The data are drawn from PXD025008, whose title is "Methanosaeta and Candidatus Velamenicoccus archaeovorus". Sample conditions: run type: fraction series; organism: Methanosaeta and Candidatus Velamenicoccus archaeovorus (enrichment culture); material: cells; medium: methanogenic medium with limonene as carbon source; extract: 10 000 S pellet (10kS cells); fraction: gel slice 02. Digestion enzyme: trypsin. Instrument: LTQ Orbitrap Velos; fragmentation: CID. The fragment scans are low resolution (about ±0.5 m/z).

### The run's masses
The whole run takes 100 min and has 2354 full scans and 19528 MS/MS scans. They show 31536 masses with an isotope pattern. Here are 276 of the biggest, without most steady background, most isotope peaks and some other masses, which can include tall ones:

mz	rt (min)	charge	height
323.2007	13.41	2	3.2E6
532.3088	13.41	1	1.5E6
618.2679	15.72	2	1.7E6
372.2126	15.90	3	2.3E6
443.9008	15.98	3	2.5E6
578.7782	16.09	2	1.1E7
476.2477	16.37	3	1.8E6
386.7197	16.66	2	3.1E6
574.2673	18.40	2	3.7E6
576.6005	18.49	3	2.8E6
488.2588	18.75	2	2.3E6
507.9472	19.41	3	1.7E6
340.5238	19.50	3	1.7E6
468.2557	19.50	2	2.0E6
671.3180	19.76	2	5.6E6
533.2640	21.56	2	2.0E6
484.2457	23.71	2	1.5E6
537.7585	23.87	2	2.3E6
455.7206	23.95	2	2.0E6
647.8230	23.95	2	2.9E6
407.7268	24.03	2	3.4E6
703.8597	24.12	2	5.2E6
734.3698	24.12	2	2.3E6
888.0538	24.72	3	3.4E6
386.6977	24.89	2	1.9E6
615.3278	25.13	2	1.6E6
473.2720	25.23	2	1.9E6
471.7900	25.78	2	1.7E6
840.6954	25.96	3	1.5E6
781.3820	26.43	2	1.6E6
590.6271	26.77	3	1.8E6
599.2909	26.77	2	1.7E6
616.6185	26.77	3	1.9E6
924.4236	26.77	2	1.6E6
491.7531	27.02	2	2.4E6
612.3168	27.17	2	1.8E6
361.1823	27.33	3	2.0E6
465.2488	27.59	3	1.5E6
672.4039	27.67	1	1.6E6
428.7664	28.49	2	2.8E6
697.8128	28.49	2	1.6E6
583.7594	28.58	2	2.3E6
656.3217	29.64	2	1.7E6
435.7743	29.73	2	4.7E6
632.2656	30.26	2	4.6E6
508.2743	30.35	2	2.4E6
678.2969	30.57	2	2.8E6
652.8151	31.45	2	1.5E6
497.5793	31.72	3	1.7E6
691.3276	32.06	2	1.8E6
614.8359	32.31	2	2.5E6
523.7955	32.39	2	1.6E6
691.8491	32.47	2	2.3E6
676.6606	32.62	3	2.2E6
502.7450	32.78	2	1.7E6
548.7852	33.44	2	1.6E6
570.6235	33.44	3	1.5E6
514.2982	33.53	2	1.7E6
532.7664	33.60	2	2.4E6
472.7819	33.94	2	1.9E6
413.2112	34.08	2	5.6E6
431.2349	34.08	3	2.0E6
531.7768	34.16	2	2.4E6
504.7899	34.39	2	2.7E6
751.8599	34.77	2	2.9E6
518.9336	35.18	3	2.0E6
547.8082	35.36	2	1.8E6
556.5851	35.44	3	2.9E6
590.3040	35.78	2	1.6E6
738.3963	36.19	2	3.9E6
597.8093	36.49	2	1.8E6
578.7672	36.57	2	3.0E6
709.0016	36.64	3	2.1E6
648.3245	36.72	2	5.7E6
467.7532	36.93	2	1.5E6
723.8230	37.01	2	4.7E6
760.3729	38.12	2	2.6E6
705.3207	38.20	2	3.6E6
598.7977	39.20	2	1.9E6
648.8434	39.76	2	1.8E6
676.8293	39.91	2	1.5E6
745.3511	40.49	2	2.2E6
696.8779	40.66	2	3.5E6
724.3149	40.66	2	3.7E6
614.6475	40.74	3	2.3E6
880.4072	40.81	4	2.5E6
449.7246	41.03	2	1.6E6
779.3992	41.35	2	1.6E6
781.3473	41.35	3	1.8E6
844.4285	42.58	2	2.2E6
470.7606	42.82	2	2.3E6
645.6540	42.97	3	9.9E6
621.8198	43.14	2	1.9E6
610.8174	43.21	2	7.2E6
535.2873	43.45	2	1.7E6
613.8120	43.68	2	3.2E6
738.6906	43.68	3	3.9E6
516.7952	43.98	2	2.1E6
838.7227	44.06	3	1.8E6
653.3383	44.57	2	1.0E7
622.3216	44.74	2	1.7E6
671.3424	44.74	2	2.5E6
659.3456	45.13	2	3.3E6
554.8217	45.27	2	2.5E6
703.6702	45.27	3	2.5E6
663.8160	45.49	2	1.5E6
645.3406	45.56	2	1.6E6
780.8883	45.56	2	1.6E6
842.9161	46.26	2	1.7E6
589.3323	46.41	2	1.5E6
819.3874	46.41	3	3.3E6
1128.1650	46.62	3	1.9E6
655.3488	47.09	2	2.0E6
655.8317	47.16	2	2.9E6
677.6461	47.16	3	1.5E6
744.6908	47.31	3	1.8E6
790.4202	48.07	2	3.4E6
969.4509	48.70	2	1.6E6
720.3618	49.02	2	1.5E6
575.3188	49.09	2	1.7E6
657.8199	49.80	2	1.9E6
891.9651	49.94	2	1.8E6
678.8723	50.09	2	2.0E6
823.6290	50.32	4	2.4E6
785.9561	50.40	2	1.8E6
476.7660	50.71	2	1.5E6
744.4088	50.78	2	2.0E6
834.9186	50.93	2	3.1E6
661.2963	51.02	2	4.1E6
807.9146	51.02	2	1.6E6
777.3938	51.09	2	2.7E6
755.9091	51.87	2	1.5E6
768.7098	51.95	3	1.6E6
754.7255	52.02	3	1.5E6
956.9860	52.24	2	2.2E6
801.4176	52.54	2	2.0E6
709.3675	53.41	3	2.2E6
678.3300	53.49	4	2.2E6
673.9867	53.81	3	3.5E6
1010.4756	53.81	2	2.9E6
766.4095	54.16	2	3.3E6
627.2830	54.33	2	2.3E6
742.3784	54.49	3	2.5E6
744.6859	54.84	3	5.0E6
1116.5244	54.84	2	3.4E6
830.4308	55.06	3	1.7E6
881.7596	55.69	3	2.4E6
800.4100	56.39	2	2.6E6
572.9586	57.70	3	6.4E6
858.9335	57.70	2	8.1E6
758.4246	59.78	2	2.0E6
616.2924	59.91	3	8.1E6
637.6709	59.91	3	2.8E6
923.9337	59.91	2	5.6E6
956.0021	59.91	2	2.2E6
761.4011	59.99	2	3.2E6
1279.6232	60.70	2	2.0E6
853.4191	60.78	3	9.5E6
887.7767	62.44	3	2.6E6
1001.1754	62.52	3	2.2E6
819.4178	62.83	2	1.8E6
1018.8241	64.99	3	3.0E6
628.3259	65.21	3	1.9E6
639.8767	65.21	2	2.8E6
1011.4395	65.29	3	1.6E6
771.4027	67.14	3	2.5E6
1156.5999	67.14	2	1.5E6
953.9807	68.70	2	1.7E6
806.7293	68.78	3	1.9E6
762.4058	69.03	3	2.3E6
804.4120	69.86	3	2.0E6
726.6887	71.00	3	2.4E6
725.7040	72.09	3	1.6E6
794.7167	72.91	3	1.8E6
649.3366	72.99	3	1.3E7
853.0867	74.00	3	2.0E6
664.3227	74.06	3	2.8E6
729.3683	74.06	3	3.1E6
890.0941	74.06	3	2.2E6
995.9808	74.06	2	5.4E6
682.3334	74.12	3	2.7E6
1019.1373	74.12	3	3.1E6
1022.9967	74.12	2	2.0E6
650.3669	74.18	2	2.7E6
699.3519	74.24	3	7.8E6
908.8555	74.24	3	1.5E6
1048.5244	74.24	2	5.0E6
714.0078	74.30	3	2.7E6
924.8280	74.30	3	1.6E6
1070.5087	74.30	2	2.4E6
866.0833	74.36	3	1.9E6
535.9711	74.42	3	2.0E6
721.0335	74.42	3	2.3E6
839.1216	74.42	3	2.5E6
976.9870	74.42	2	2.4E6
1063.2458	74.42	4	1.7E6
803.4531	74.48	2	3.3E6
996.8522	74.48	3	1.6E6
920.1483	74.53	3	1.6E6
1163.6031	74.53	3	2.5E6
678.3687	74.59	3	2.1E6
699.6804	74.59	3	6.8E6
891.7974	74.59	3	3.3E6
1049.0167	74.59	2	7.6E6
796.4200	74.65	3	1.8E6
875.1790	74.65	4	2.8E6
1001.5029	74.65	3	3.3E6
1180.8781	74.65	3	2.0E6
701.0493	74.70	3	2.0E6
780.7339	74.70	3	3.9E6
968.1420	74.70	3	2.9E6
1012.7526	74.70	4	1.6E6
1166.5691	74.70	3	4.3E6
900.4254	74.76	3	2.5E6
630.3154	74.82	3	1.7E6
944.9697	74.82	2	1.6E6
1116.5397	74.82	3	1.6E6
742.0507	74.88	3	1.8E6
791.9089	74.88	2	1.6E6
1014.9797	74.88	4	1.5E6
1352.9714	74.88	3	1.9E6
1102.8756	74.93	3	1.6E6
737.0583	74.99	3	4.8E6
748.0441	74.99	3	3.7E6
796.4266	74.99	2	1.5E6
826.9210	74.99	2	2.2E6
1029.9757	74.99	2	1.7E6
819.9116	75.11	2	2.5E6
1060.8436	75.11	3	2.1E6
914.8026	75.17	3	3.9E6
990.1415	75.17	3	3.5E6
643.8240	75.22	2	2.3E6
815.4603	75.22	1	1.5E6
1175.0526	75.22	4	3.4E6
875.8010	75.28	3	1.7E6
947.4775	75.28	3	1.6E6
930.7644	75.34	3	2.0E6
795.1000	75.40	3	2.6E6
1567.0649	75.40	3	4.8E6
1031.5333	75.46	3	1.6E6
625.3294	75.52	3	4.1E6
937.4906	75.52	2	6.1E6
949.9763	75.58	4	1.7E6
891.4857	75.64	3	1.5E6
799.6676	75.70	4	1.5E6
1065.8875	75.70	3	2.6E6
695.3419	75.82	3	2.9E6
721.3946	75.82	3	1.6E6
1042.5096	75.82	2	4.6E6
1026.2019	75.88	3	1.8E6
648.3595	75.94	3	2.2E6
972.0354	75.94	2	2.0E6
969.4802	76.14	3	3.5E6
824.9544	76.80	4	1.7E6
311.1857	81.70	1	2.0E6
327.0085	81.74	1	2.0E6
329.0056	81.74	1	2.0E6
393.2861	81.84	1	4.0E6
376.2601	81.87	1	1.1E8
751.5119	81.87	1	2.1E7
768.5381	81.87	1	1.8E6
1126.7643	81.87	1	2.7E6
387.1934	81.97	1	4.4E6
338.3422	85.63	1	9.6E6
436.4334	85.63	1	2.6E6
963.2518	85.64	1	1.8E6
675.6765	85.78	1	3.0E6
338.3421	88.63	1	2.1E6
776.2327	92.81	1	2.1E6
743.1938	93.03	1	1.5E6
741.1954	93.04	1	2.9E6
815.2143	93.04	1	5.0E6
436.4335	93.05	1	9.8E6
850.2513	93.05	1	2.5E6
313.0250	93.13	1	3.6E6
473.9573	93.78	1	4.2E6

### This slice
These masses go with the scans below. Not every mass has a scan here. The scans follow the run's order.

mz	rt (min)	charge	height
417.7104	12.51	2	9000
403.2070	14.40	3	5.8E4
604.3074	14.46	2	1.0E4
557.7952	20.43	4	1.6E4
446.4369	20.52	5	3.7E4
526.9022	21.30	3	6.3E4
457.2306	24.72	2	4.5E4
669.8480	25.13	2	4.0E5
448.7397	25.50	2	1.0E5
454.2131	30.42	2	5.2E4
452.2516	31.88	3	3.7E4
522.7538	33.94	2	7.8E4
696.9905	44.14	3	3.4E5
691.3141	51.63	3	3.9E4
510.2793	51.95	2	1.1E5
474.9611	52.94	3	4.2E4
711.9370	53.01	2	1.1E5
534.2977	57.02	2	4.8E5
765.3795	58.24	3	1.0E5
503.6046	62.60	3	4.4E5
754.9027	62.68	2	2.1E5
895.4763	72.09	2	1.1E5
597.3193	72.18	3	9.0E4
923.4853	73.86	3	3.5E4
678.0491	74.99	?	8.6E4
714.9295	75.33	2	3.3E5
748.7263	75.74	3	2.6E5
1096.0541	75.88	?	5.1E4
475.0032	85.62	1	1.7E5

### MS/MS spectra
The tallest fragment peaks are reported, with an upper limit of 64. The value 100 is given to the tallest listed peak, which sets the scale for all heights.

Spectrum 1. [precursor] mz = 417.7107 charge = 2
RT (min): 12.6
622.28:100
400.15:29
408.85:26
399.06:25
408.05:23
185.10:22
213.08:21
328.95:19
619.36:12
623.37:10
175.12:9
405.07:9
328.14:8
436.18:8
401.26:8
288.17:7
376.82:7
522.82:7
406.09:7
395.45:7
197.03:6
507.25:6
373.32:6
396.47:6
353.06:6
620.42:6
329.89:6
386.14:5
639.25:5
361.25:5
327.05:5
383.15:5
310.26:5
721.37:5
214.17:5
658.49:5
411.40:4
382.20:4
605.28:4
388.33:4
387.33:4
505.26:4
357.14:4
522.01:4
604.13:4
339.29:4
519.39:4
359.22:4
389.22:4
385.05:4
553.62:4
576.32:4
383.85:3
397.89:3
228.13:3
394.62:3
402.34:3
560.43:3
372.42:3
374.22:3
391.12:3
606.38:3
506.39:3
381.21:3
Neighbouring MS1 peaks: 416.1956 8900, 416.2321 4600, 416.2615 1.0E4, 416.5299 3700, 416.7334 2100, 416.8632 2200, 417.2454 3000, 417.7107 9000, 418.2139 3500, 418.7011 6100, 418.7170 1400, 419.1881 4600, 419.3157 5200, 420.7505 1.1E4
Possible peptides: {"IVDASC(pam)R": "probable, 95%"}
Labelled peaks:
y1 +R: 175.12
y3 +SC(pam): 436.18
y4 +A: 507.25
y5 +D: 622.28
y6 +V: 721.37
b2 +IV: 213.08
b3 +D: 328.14
b3-H2O: 310.26
b4-H2O: 381.21
a2: 185.10
precursor-H2O^2: 408.85
y5 iso1: 623.37

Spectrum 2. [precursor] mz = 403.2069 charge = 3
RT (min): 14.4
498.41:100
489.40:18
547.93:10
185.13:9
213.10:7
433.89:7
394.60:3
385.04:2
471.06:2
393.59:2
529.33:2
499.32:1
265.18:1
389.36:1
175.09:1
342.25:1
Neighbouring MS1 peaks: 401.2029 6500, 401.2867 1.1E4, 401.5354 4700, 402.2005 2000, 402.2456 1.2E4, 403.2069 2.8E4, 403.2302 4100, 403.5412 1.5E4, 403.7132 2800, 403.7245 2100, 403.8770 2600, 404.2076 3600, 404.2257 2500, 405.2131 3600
Possible peptides: {"LVEAEHPAADR": "secure, 99%"}
Labelled peaks:
y8^2: 433.89
y9^2 +E: 498.41
y10^2 +V: 547.93
b2 +LV: 213.10
y9-H2O^2: 489.40
a2: 185.13

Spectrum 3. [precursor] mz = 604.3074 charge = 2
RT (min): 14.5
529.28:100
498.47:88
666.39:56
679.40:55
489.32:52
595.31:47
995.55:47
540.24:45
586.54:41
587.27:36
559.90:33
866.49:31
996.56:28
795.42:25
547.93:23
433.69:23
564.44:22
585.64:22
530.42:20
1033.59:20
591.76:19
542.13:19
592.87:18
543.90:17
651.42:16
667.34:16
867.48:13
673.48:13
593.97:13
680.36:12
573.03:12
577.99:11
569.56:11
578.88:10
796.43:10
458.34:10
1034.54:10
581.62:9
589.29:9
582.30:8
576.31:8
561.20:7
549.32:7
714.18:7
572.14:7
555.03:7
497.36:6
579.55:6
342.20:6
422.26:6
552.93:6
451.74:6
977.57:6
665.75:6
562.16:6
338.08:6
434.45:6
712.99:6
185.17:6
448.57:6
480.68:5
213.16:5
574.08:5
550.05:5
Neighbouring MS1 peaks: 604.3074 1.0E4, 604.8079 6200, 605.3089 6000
The same neutral mass as scan 2, at another charge and at about the same time. The peaks in common include that scan's b2, y8^2, y9^2 and y10^2.
Possible peptides: {"LVEAEHPAADR": "secure, 99%"}
Labelled peaks:
y5: 529.28
y6 +H: 666.39
y7 +E: 795.42
y8 +A: 866.49
y8^2: 433.69
y9 +E: 995.55
y9^2: 498.47
y10^2 +V: 547.93
b2 +LV: 213.16
b3 +E: 342.20
b6 +AEH: 679.40
b10: 1033.59
y9-H2O: 977.57
a2: 185.17
a6: 651.42
precursor-H2O^2: 595.31
y5 iso1: 530.42
y6 iso1: 667.34
b6 iso1: 680.36
y7 iso1: 796.43
y8 iso1: 867.48
y9 iso1: 996.56
b10 iso1: 1034.54

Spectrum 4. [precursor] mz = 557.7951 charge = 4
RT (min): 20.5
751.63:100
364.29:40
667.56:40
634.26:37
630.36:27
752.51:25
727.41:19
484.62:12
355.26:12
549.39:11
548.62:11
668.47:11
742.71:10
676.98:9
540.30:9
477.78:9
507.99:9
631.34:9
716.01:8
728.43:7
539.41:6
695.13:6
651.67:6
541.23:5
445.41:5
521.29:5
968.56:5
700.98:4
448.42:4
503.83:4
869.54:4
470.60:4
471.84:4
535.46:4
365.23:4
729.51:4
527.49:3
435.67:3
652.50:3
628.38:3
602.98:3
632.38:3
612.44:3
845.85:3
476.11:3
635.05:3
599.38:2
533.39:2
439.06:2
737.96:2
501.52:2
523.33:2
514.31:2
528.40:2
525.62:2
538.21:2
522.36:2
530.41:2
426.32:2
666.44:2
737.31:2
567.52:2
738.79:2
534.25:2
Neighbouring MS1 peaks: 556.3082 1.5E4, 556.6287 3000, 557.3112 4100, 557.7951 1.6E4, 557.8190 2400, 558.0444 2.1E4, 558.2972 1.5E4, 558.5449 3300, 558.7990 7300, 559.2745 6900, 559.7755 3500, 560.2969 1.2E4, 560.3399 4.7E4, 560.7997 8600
Possible peptides: {"AEKPLETQAHVEPAPPEKEK": "secure, 99%"}
Labelled peaks:
y4: 533.39
y5 +P: 630.36
y6 +P: 727.41
y6^2: 364.29
y17^3: 634.26
y18^3 +K: 676.98
b4: 426.32
b5 +L: 539.41
b9: 968.56
b12^2 +HVE: 667.56
b13^2 +P: 716.01
b13^3: 477.78
b14^2 +A: 751.63
b14-H2O^2: 742.71
y5 iso1: 631.34
y6 iso1: 728.43

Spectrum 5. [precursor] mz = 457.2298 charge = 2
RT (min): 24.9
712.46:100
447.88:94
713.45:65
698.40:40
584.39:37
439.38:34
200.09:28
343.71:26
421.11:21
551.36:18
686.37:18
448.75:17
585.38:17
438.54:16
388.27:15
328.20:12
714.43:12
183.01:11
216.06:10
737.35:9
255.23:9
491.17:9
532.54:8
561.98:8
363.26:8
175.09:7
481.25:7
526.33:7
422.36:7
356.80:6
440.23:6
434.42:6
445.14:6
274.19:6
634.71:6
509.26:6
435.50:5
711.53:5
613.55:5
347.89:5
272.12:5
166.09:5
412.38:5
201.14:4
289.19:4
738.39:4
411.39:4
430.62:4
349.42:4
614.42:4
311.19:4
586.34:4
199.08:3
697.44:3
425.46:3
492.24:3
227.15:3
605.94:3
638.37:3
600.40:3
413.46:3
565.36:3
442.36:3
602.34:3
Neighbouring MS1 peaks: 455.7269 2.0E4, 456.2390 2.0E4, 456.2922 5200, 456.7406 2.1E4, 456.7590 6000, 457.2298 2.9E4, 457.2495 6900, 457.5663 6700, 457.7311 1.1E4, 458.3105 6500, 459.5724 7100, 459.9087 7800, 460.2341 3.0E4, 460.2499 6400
Possible peptides: {"TNFYVNR": "secure, 99%"}
Labelled peaks:
y1 +R: 175.09
y2 +N: 289.19
y3 +V: 388.27
y4 +Y: 551.36
y5 +F: 698.40
b2 +TN: 216.06
b3 +F: 363.26
b4 +Y: 526.33
b2-NH3: 199.08
b4-NH3: 509.26
precursor-H2O^2: 447.88

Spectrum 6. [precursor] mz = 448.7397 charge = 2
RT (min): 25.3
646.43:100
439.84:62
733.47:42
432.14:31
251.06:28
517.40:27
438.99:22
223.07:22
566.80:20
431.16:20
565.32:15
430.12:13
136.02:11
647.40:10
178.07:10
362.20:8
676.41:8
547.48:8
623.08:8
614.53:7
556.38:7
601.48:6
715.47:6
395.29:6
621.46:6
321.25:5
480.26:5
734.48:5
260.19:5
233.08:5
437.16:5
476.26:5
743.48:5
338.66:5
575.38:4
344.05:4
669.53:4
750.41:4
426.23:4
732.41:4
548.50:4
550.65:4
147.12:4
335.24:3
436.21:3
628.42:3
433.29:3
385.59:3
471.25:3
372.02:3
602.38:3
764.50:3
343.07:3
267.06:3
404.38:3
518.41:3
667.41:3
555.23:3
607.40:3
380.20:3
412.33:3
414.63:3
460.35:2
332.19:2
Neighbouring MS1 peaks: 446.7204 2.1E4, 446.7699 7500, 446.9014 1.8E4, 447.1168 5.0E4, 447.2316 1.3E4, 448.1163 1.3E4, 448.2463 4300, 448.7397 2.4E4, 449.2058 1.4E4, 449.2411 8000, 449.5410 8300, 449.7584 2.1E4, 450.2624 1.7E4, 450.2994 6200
Possible peptides: {"YSEGSLIK": "secure, 98%"}
Labelled peaks:
y1 +K: 147.12
y2 +I: 260.19
y4 +SL: 460.35
y5 +G: 517.40
y6 +E: 646.43
y7 +S: 733.47
b2 +YS: 251.06
b3 +E: 380.20
b4 +G: 437.16
b7 +SLI: 750.41
y6-H2O: 628.42
y7-H2O: 715.47
b2-H2O: 233.08
b3-H2O: 362.20
b7-H2O: 732.41
a2: 223.07
precursor-H2O^2: 439.84
y5 iso1: 518.41
y6 iso1: 647.40
y7 iso1: 734.48

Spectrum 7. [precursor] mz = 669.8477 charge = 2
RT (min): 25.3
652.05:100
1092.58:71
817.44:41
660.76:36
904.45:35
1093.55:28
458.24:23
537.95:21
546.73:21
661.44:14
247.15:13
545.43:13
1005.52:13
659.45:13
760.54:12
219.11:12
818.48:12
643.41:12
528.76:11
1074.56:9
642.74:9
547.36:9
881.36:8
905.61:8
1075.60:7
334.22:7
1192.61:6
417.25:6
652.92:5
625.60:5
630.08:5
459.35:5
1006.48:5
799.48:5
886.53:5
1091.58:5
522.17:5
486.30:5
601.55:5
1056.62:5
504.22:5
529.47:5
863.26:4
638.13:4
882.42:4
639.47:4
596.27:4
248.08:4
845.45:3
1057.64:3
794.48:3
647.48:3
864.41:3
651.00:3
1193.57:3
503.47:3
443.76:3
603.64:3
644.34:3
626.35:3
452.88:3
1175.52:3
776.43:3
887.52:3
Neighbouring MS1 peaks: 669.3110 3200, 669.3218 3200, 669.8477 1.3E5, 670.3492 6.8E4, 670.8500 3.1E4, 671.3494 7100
Possible peptides: unidentified

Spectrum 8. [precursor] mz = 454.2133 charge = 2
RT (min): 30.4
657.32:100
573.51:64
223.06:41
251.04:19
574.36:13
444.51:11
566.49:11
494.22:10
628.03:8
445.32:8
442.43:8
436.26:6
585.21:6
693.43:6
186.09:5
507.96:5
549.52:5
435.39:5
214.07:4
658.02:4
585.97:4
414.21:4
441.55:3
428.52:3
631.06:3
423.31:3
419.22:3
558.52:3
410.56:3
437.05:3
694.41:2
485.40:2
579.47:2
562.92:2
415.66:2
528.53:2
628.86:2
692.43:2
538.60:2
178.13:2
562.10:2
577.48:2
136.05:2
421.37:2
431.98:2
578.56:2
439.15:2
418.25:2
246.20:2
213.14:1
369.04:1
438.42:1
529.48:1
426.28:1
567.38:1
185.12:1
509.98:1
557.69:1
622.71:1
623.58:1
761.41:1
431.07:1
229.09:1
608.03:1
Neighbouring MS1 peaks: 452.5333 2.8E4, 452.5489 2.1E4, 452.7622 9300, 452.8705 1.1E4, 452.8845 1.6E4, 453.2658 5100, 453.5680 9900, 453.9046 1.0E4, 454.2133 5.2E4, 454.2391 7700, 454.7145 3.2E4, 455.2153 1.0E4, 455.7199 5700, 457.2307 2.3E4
Possible peptides: {"SYYAFEK": "probable, 95%"}
Labelled peaks:
y3 +FEK: 423.31
y4 +A: 494.22
y5 +Y: 657.32
b2 +SY: 251.04
b3 +Y: 414.21
a2: 223.06

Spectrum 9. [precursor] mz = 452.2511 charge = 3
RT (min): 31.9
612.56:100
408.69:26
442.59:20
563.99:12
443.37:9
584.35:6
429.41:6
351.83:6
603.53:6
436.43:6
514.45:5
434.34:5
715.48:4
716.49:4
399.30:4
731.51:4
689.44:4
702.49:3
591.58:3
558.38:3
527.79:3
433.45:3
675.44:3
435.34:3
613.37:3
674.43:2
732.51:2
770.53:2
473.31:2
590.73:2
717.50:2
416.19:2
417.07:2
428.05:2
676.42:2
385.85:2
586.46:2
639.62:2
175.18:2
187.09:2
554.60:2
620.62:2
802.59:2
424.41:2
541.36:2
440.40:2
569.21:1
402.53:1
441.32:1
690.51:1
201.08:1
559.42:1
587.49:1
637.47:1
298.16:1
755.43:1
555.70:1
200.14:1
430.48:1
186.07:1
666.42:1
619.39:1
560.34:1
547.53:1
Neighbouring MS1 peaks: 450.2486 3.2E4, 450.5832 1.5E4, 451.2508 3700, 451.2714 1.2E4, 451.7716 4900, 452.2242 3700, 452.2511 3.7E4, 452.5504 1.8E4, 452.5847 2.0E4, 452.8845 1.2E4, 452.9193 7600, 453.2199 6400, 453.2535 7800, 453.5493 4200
Possible peptides: {"MPVKEPDGGILAK": "probable, 85%"}
Labelled peaks:
y6: 558.38
y8 +PD: 770.53
y10^2 +KE: 514.45
y11^2 +V: 563.99
y12^2 +P: 612.56
y12^3: 408.69
b7^2: 399.30
y6 iso1: 559.42

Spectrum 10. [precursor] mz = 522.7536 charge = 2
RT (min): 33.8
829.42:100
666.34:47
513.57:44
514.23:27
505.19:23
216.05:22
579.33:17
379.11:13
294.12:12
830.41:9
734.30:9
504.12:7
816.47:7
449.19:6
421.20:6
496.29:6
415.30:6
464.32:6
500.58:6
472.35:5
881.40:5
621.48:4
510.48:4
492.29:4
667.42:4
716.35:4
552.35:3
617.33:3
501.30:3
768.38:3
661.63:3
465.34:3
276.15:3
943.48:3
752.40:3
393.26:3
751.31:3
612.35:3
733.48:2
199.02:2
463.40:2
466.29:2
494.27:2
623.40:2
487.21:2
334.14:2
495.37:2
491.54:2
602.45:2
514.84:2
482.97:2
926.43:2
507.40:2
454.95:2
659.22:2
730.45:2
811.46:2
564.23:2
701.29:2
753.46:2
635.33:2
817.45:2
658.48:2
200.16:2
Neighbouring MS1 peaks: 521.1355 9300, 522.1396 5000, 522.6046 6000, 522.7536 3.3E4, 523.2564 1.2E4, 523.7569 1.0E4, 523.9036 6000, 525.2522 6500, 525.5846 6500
Possible peptides: {"TNYSDAVFK": "secure, 99%"}
Labelled peaks:
y2 +FK: 294.12
y3 +V: 393.26
y4 +A: 464.32
y5 +D: 579.33
y6 +S: 666.34
y7 +Y: 829.42
y8 +N: 943.48
b2 +TN: 216.05
b3 +Y: 379.11
b7: 751.31
y2-H2O: 276.15
b2-NH3: 199.02
b4-NH3: 449.19
b5-NH3: 564.23
b7-NH3: 734.30
b8-NH3: 881.40
precursor-H2O^2: 513.57
y6 iso1: 667.42
y7 iso1: 830.41

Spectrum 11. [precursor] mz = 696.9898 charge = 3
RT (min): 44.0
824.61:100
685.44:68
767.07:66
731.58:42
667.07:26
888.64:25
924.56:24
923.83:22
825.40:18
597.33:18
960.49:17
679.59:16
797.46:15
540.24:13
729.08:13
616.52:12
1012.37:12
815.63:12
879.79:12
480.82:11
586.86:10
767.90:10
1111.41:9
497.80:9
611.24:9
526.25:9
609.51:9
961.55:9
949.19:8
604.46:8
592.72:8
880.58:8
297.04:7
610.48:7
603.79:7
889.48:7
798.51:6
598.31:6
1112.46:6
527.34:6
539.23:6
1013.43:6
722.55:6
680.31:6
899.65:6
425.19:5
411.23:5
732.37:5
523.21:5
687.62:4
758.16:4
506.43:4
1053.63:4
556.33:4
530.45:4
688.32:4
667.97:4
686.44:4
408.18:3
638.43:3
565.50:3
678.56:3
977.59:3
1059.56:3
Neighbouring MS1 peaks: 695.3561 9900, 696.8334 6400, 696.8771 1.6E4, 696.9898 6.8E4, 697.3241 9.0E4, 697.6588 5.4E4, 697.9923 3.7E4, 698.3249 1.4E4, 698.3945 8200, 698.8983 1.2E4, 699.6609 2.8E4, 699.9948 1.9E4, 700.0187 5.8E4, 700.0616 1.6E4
Possible peptides: {"QNAQDAEDSAVYTVADHVR": "secure, 99%"}
Labelled peaks:
y3 +HVR: 411.23
y4 +D: 526.25
y5 +A: 597.33
y7 +TV: 797.46
y8 +Y: 960.49
y9 +V: 1059.56
y9^2: 530.45
y11^2 +SA: 609.51
y12^2 +D: 667.07
y13^2 +E: 731.58
y14^2 +A: 767.07
y15^2 +D: 824.61
y16^2 +Q: 888.64
y17^2 +A: 923.83
y17^3: 616.52
y15-H2O^2: 815.63
b3-NH3: 297.04
b4-NH3: 425.19
b5-H2O: 539.23
b5-NH3: 540.24
b6-NH3: 611.24
b10-H2O: 1012.37
b11-H2O: 1111.41
b18-H2O^2: 949.19
y5 iso1: 598.31
y7 iso1: 798.51
y8 iso1: 961.55
b11-H2O iso1: 1112.46

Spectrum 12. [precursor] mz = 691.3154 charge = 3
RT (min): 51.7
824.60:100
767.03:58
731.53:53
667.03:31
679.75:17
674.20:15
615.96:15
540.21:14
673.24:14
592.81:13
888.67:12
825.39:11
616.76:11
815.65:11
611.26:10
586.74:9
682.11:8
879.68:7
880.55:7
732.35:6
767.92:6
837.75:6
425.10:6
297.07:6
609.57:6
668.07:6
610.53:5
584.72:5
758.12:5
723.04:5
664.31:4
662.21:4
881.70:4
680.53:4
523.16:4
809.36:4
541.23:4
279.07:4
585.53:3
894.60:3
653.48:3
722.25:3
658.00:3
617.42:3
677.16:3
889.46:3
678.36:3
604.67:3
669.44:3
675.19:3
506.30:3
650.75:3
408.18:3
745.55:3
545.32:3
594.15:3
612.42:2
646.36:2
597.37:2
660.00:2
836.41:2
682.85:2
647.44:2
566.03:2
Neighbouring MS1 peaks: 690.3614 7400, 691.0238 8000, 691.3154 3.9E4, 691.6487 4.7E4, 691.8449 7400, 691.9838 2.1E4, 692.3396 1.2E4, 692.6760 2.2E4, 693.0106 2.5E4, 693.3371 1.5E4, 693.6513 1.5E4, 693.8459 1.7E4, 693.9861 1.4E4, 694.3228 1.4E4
Against scan 11, the neutral mass is about 17.02 Da lighter. The peaks in common include scan 11's y5, y12^2, y13^2, y14^2, y15^2 and y16^2.
Possible peptides: {"(pyro)-QNAQDAEDSAVYTVADHVR": "probable, 90%"}
Labelled peaks:
y5: 597.37
y12^2: 667.03
y13^2 +E: 731.53
y14^2 +A: 767.03
y15^2 +D: 824.60
y16^2 +Q: 888.67
y16^3: 592.81
b3 +(pyro)-QNA: 297.07
b4 +Q: 425.10
b5 +D: 540.21
b6 +A: 611.26
y15-H2O^2: 815.65
b13-H2O^2: 679.75
b5 iso1: 541.23
b6 iso1: 612.42

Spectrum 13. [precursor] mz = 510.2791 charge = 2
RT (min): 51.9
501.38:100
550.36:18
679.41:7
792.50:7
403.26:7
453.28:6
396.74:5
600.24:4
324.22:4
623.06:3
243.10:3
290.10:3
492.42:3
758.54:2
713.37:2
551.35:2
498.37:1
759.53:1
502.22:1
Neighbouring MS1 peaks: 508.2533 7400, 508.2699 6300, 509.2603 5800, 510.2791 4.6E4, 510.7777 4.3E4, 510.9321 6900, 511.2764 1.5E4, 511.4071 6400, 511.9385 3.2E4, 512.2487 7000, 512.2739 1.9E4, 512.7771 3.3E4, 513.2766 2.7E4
Possible peptides: {"QVLEFLDR": "secure, 99%"}
Labelled peaks:
y2 +DR: 290.10
y3 +L: 403.26
y4 +F: 550.36
y5 +E: 679.41
y6 +L: 792.50
y6^2: 396.74
b3-NH3: 324.22
b4-NH3: 453.28
b5-NH3: 600.24
precursor-H2O^2: 501.38
y4 iso1: 551.35

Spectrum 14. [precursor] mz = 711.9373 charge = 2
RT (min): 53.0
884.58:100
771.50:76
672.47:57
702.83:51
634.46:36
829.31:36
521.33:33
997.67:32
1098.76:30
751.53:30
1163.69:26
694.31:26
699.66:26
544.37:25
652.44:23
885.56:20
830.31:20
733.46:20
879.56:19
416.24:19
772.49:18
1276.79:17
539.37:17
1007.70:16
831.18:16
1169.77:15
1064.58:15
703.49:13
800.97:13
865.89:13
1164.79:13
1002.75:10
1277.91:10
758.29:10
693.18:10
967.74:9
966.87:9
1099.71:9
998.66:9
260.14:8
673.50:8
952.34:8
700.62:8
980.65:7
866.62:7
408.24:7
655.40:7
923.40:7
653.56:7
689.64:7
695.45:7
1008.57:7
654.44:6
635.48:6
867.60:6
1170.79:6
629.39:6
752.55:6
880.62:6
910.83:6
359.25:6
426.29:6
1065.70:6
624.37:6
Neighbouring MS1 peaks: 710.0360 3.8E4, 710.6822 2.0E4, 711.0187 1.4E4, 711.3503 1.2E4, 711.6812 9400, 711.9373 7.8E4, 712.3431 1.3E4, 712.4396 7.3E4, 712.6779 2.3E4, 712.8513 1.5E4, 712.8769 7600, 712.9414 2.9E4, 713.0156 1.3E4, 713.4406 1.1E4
Possible peptides: {"GPVATILVQQGVLK": "secure, 99%"}
Labelled peaks:
y2 +LK: 260.14
y3 +V: 359.25
y4 +G: 416.24
y5 +Q: 544.37
y6 +Q: 672.47
y7 +V: 771.50
y8 +L: 884.58
y9 +I: 997.67
y10 +T: 1098.76
y11 +A: 1169.77
b5: 426.29
b6 +I: 539.37
b7 +L: 652.44
b8 +V: 751.53
b9 +Q: 879.56
b10 +Q: 1007.70
b11 +G: 1064.58
b12 +V: 1163.69
b13 +L: 1276.79
y6-NH3: 655.40
y8-H2O: 866.62
y9-NH3: 980.65
b5-H2O: 408.24
b6-H2O: 521.33
b7-H2O: 634.46
b8-H2O: 733.46
a7: 624.37
precursor-H2O^2: 702.83
b7-H2O iso1: 635.48
b7 iso1: 653.56
y6 iso1: 673.50
b8 iso1: 752.55
y7 iso1: 772.49
b9 iso1: 880.62
y8 iso1: 885.56
y9 iso1: 998.66
b10 iso1: 1008.57
b11 iso1: 1065.70
y10 iso1: 1099.71
b12 iso1: 1164.79
y11 iso1: 1170.79
b13 iso1: 1277.91

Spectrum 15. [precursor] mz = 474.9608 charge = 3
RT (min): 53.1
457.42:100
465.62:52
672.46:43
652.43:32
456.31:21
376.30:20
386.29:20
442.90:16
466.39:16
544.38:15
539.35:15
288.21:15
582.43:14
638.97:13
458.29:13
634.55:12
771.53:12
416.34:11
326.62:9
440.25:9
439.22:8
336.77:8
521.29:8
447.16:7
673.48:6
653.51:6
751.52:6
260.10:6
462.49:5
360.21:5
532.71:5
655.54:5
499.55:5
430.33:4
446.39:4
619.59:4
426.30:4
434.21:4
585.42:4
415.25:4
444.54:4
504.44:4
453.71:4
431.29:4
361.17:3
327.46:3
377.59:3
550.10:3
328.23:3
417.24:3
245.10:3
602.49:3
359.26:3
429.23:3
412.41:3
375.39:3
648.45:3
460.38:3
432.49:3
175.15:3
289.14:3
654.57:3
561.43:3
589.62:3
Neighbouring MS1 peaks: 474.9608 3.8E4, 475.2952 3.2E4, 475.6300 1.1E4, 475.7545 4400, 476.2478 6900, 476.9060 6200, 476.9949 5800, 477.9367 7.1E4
Same neutral mass as scan 14, in a different charge state and at about the same time. The peaks in common include scan 14's b6, b7, b8, y3, y4, y5, y6 and y7.
Possible peptides: {"GPVATILVQQGVLK": "secure, 99%"}
Labelled peaks:
y3 +VLK: 359.26
y4 +G: 416.34
y5 +Q: 544.38
y6 +Q: 672.46
y7 +V: 771.53
y7^2: 386.29
y8^2 +L: 442.90
y11^2 +ATI: 585.42
b5: 426.30
b6 +I: 539.35
b7 +L: 652.43
b7^2: 326.62
b8 +V: 751.52
b8^2: 376.30
b9^2 +Q: 440.25
b12^2 +QGV: 582.43
b13^2 +L: 638.97
y4 iso1: 417.24
b7 iso1: 653.51
y6 iso1: 673.48

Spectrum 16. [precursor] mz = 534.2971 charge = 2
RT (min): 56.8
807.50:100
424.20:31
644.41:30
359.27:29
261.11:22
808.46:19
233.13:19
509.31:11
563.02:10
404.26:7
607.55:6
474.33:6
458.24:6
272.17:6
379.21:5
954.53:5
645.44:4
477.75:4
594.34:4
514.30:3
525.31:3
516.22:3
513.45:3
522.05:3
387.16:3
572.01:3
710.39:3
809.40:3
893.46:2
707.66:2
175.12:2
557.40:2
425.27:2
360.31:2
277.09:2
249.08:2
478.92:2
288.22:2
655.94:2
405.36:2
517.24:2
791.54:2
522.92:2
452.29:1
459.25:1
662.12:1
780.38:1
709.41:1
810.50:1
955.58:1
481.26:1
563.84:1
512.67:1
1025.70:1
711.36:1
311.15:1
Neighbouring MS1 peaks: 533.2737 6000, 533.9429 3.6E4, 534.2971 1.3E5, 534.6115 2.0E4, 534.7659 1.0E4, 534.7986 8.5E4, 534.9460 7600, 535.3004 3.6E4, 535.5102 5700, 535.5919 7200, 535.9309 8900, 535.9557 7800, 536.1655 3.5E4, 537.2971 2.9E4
Possible peptides: {"IFYIGDALR": "secure, 99%"}
Labelled peaks:
y1 +R: 175.12
y2 +L: 288.22
y3 +A: 359.27
y4 +D: 474.33
y6 +IG: 644.41
y7 +Y: 807.50
y7^2: 404.26
y8 +F: 954.53
y8^2: 477.75
b2 +IF: 261.11
b3 +Y: 424.20
b5 +IG: 594.34
b6 +D: 709.41
b7 +A: 780.38
b8 +L: 893.46
y5-H2O: 513.45
y5-NH3: 514.30
a2: 233.13
a4: 509.31
precursor-H2O^2: 525.31
y3 iso1: 360.31
b3 iso1: 425.27
y6 iso1: 645.44
y7 iso1: 808.46
y8 iso1: 955.58

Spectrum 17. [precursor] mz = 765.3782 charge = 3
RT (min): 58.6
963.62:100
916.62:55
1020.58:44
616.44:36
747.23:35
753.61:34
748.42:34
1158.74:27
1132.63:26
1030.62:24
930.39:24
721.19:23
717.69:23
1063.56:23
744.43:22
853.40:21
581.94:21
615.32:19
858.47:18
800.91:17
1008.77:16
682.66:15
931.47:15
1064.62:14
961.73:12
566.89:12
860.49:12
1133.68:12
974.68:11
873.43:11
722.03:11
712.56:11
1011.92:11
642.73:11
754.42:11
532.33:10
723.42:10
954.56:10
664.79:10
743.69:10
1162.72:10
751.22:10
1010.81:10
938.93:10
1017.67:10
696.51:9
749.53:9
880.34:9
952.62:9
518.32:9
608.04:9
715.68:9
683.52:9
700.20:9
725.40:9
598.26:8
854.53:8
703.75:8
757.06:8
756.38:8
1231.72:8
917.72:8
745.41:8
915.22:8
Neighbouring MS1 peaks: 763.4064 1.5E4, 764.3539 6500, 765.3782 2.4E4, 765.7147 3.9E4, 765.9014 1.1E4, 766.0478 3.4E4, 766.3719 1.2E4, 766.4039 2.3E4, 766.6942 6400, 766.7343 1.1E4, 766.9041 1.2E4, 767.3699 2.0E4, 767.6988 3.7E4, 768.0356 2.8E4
Possible peptides: {"ATDIHWEPIVN(deam)SGEEEIVVR": "secure, 98%"}
Labelled peaks:
y5: 615.32
y6 +E: 744.43
y7 +E: 873.43
y8 +G: 930.39
y9 +S: 1017.67
y10 +N(deam): 1132.63
y10^2: 566.89
y11 +V: 1231.72
y11^2: 616.44
b7: 853.40
b9 +PI: 1063.56
b9^2: 532.33
b10 +V: 1162.72
b10^2: 581.94
b17^2: 961.73
y6 iso1: 745.41
b7 iso1: 854.53
y8 iso1: 931.47
b9 iso1: 1064.62
y10 iso1: 1133.68

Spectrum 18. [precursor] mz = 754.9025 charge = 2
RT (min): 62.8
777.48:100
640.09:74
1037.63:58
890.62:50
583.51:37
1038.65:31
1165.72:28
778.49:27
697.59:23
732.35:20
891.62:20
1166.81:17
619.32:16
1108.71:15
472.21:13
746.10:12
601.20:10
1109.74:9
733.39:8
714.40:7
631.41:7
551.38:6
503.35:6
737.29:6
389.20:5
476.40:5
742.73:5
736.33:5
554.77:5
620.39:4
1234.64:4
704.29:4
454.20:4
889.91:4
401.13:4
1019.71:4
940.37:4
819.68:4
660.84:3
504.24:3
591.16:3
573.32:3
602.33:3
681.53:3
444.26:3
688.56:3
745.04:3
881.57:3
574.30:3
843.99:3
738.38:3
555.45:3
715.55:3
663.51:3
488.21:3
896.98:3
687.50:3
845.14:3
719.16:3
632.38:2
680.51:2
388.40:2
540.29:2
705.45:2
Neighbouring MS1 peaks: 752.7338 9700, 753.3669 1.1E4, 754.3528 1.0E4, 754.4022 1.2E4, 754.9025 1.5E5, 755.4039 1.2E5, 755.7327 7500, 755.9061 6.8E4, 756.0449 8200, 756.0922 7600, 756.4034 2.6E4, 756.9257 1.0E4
Possible peptides: {"DDIGAFLPEYLKK": "secure, 99%"}
Labelled peaks:
y3 +LKK: 388.40
y4 +Y: 551.38
y5 +E: 680.51
y6 +P: 777.48
y7 +L: 890.62
y8 +F: 1037.63
y9 +A: 1108.71
y10 +G: 1165.72
y10^2: 583.51
y11^2 +I: 640.09
y12^2 +D: 697.59
b4: 401.13
b5 +A: 472.21
b6 +F: 619.32
b7 +L: 732.35
b11: 1234.64
y8-H2O: 1019.71
b5-H2O: 454.20
b6-H2O: 601.20
b7-H2O: 714.40
b9-H2O: 940.37
a5: 444.26
precursor-H2O^2: 746.10
b6-H2O iso1: 602.33
b6 iso1: 620.39
b7-H2O iso1: 715.55
b7 iso1: 733.39
y6 iso1: 778.49
y7 iso1: 891.62
y8 iso1: 1038.65
y9 iso1: 1109.74
y10 iso1: 1166.81

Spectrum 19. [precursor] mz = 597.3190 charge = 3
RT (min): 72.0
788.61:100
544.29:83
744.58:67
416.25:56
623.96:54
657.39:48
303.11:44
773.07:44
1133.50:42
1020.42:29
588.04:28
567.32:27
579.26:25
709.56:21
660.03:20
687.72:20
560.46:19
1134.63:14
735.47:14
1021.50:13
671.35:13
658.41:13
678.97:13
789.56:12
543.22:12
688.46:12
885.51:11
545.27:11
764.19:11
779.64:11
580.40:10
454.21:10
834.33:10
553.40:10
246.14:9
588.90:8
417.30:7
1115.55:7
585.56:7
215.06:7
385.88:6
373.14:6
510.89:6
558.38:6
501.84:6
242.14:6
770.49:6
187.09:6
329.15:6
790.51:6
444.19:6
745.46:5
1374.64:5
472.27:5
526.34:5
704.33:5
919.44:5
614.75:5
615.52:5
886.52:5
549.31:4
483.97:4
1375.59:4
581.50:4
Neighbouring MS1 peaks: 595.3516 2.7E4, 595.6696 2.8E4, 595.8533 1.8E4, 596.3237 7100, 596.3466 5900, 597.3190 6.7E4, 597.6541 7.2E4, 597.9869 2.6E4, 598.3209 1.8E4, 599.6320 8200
Possible peptides: {"DVGTVAQYADILQIGAR": "secure, 99%"}
Labelled peaks:
y2 +AR: 246.14
y3 +G: 303.11
y4 +I: 416.25
y5 +Q: 544.29
y6 +L: 657.39
y6^2: 329.15
y7 +I: 770.49
y7^2: 385.88
y8 +D: 885.51
y10^2 +YA: 560.46
y12^2 +AQ: 660.03
y13^2 +V: 709.56
y15^2 +GT: 788.61
b2 +DV: 215.06
b4 +GT: 373.14
b5 +V: 472.27
b6 +A: 543.22
b7 +Q: 671.35
b8 +Y: 834.33
b10 +AD: 1020.42
b10^2: 510.89
b11 +I: 1133.50
b11^2: 567.32
b12^2 +L: 623.96
b13 +Q: 1374.64
b13^2: 687.72
b14^2 +I: 744.58
b15^2 +G: 773.07
y5-H2O: 526.34
y15-H2O^2: 779.64
b5-H2O: 454.21
b10-H2O^2: 501.84
b11-H2O: 1115.55
b11-H2O^2: 558.38
b12-H2O^2: 614.75
b13-H2O^2: 678.97
b14-H2O^2: 735.47
a2: 187.09
y4 iso1: 417.30
y5 iso1: 545.27
y6 iso1: 658.41
y8 iso1: 886.52
b10 iso1: 1021.50
b11 iso1: 1134.63
b13 iso1: 1375.59

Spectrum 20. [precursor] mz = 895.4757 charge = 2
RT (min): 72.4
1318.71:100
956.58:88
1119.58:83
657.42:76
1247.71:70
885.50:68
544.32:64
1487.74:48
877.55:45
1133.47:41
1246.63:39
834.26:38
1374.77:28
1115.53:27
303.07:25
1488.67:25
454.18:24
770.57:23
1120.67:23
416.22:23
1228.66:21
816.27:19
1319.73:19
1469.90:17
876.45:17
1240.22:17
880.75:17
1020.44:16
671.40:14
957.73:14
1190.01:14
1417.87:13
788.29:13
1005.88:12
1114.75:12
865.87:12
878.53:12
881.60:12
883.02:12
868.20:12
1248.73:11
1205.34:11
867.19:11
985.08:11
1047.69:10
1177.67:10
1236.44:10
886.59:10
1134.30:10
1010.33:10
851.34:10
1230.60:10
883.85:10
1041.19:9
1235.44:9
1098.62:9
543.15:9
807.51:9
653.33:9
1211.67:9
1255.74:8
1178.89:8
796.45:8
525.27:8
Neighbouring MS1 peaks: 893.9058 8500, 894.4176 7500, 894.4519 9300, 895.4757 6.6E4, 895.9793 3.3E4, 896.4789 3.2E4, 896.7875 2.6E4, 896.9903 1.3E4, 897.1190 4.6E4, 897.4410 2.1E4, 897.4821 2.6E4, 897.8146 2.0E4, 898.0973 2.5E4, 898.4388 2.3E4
The same neutral mass as scan 19, at another charge and at about the same time. The peaks in common include that scan's b11, b13, y3, y4, y5, y6, y7 and y8.
Possible peptides: {"DVGTVAQYADILQIGAR": "secure, 99%"}
Labelled peaks:
y3 +GAR: 303.07
y4 +I: 416.22
y5 +Q: 544.32
y6 +L: 657.42
y7 +I: 770.57
y8 +D: 885.50
y9 +A: 956.58
y10 +Y: 1119.58
y11 +Q: 1247.71
y12 +A: 1318.71
y13 +V: 1417.87
b6: 543.15
b7 +Q: 671.40
b8 +Y: 834.26
b10 +AD: 1020.44
b11 +I: 1133.47
b12 +L: 1246.63
b13 +Q: 1374.77
b14 +I: 1487.74
y11-NH3: 1230.60
b5-H2O: 454.18
b6-H2O: 525.27
b7-H2O: 653.33
b11-H2O: 1115.53
b12-H2O: 1228.66
y9 iso1: 957.73
y10 iso1: 1120.67
b11 iso1: 1134.30
y11 iso1: 1248.73
y12 iso1: 1319.73
b14 iso1: 1488.67

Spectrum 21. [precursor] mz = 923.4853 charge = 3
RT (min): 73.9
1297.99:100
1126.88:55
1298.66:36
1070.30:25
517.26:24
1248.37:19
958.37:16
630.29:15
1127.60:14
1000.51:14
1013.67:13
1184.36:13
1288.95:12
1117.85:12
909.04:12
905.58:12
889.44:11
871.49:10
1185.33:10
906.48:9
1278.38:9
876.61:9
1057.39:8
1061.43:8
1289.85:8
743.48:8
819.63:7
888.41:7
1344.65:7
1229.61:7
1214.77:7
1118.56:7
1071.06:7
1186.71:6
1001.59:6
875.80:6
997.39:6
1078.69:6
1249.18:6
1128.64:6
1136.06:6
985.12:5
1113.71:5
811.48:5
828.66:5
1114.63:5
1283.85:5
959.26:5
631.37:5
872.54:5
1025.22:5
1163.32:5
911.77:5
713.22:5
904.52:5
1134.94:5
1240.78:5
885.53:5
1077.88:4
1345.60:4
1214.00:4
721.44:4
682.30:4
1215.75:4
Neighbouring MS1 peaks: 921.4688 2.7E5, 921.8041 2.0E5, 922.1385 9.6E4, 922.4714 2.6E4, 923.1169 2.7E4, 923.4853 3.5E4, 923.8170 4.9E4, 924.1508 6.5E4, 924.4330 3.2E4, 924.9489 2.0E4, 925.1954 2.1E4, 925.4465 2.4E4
Possible peptides: {"NVETGLSVKEGDDPLTIEQILDQVR": "secure, 99%"}
Labelled peaks:
y4: 517.26
y5 +L: 630.29
y6 +I: 743.48
y7 +Q: 871.49
y8 +E: 1000.51
y9 +I: 1113.71
y10 +T: 1214.77
y17^2: 985.12
y21^2: 1163.32
y23^2 +ET: 1278.38
b10: 1057.39
b12 +GD: 1229.61
b13 +D: 1344.65
b14^2 +P: 721.44
b19^2: 1013.67
b20^2 +I: 1070.30
b21^2 +L: 1126.88
b22^2 +D: 1184.36
b23^2 +Q: 1248.37
b24^2 +V: 1297.99
y5 iso1: 631.37
y7 iso1: 872.54
y8 iso1: 1001.59
y10 iso1: 1215.75
b13 iso1: 1345.60

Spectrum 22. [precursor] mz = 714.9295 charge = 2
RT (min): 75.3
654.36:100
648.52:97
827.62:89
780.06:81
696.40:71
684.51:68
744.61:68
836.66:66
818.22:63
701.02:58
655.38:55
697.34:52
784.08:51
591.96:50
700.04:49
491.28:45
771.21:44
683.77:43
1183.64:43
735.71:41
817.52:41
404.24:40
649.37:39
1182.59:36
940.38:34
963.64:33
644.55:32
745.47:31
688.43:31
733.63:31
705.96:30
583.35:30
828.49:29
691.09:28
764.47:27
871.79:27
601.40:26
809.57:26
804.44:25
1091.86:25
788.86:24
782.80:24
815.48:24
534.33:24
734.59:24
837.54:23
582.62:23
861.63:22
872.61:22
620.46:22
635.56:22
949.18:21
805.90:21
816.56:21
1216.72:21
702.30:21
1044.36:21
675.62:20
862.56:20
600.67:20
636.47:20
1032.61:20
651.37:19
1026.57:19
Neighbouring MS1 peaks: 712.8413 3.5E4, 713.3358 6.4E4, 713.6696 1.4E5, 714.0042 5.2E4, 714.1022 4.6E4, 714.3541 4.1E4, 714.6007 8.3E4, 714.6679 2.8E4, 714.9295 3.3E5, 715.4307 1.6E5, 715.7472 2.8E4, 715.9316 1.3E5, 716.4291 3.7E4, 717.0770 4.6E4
Possible peptides: {"IVALDLALMIAGTK": "probable, 90%"}
Labelled peaks:
y6: 620.46
y7 +L: 733.63
y8 +A: 804.44
y10 +DL: 1032.61
y12 +AL: 1216.72
b7: 696.40
b8 +L: 809.57
b9 +M: 940.38
precursor-H2O^2: 705.96

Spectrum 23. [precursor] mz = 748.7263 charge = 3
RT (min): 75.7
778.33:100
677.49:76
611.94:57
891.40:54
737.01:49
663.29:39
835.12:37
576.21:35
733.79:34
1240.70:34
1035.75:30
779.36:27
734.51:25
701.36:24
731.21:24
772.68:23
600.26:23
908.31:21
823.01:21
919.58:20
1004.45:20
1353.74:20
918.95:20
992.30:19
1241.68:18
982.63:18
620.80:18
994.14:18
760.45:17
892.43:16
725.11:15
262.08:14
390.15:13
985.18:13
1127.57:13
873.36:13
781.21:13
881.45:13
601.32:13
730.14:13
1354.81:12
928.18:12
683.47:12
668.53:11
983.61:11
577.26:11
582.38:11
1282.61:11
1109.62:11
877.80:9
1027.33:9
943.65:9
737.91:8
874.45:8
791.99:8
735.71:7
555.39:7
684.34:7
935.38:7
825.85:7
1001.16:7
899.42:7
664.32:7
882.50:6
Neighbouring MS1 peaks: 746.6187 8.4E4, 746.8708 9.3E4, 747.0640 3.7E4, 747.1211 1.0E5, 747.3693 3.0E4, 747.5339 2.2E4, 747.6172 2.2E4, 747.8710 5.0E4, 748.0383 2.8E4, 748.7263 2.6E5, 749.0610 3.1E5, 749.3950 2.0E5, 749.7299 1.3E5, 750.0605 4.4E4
Possible peptides: {"WATAGLTPDLTLLLDSWQSR": "secure, 99%"}
Labelled peaks:
y2 +SR: 262.08
y3 +Q: 390.15
y4 +W: 576.21
y5 +S: 663.29
y6 +D: 778.33
y7 +L: 891.40
y8 +L: 1004.45
y13^2: 772.68
y14^2 +T: 823.01
y16^2 +GL: 908.31
y17^2 +A: 943.65
y18^2 +T: 994.14
b6: 600.26
b7 +T: 701.36
b11: 1127.57
b12 +L: 1240.70
b12^2: 620.80
b13 +L: 1353.74
b13^2: 677.49
b14^2 +L: 733.79
b16^2 +DS: 835.12
b17^2 +W: 928.18
b18^2 +Q: 992.30
b19^2 +S: 1035.75
y7-H2O: 873.36
y18-H2O^2: 985.18
b11-H2O^2: 555.39
b12-H2O^2: 611.94
b13-H2O^2: 668.53
b14-H2O^2: 725.11
b16-H2O^2: 825.85
b17-H2O^2: 918.95
y4 iso1: 577.26
y5 iso1: 664.32
y6 iso1: 779.36
y7 iso1: 892.43
b12 iso1: 1241.68
b13 iso1: 1354.81

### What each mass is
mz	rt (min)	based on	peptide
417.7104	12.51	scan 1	IVDASC(pam)R
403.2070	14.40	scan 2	LVEAEHPAADR
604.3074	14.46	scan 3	LVEAEHPAADR
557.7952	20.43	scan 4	AEKPLETQAHVEPAPPEKEK
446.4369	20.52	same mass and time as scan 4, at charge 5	AEKPLETQAHVEPAPPEKEK
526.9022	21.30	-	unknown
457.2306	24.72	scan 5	TNFYVNR
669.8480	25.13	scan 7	unknown
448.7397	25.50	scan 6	YSEGSLIK
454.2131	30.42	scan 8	SYYAFEK
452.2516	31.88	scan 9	MPVKEPDGGILAK
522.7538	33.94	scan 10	TNYSDAVFK
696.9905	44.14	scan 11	QNAQDAEDSAVYTVADHVR
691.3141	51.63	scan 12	(pyro)-QNAQDAEDSAVYTVADHVR
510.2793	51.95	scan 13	QVLEFLDR
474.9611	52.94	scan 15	GPVATILVQQGVLK
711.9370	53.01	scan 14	GPVATILVQQGVLK
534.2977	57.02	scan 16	IFYIGDALR
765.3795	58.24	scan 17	ATDIHWEPIVN(deam)SGEEEIVVR
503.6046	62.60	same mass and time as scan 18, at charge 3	DDIGAFLPEYLKK
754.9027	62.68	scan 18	DDIGAFLPEYLKK
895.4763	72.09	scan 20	DVGTVAQYADILQIGAR
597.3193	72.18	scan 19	DVGTVAQYADILQIGAR
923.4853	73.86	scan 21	NVETGLSVKEGDDPLTIEQILDQVR
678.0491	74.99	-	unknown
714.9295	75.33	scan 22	IVALDLALMIAGTK
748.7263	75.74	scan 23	WATAGLTPDLTLLLDSWQSR
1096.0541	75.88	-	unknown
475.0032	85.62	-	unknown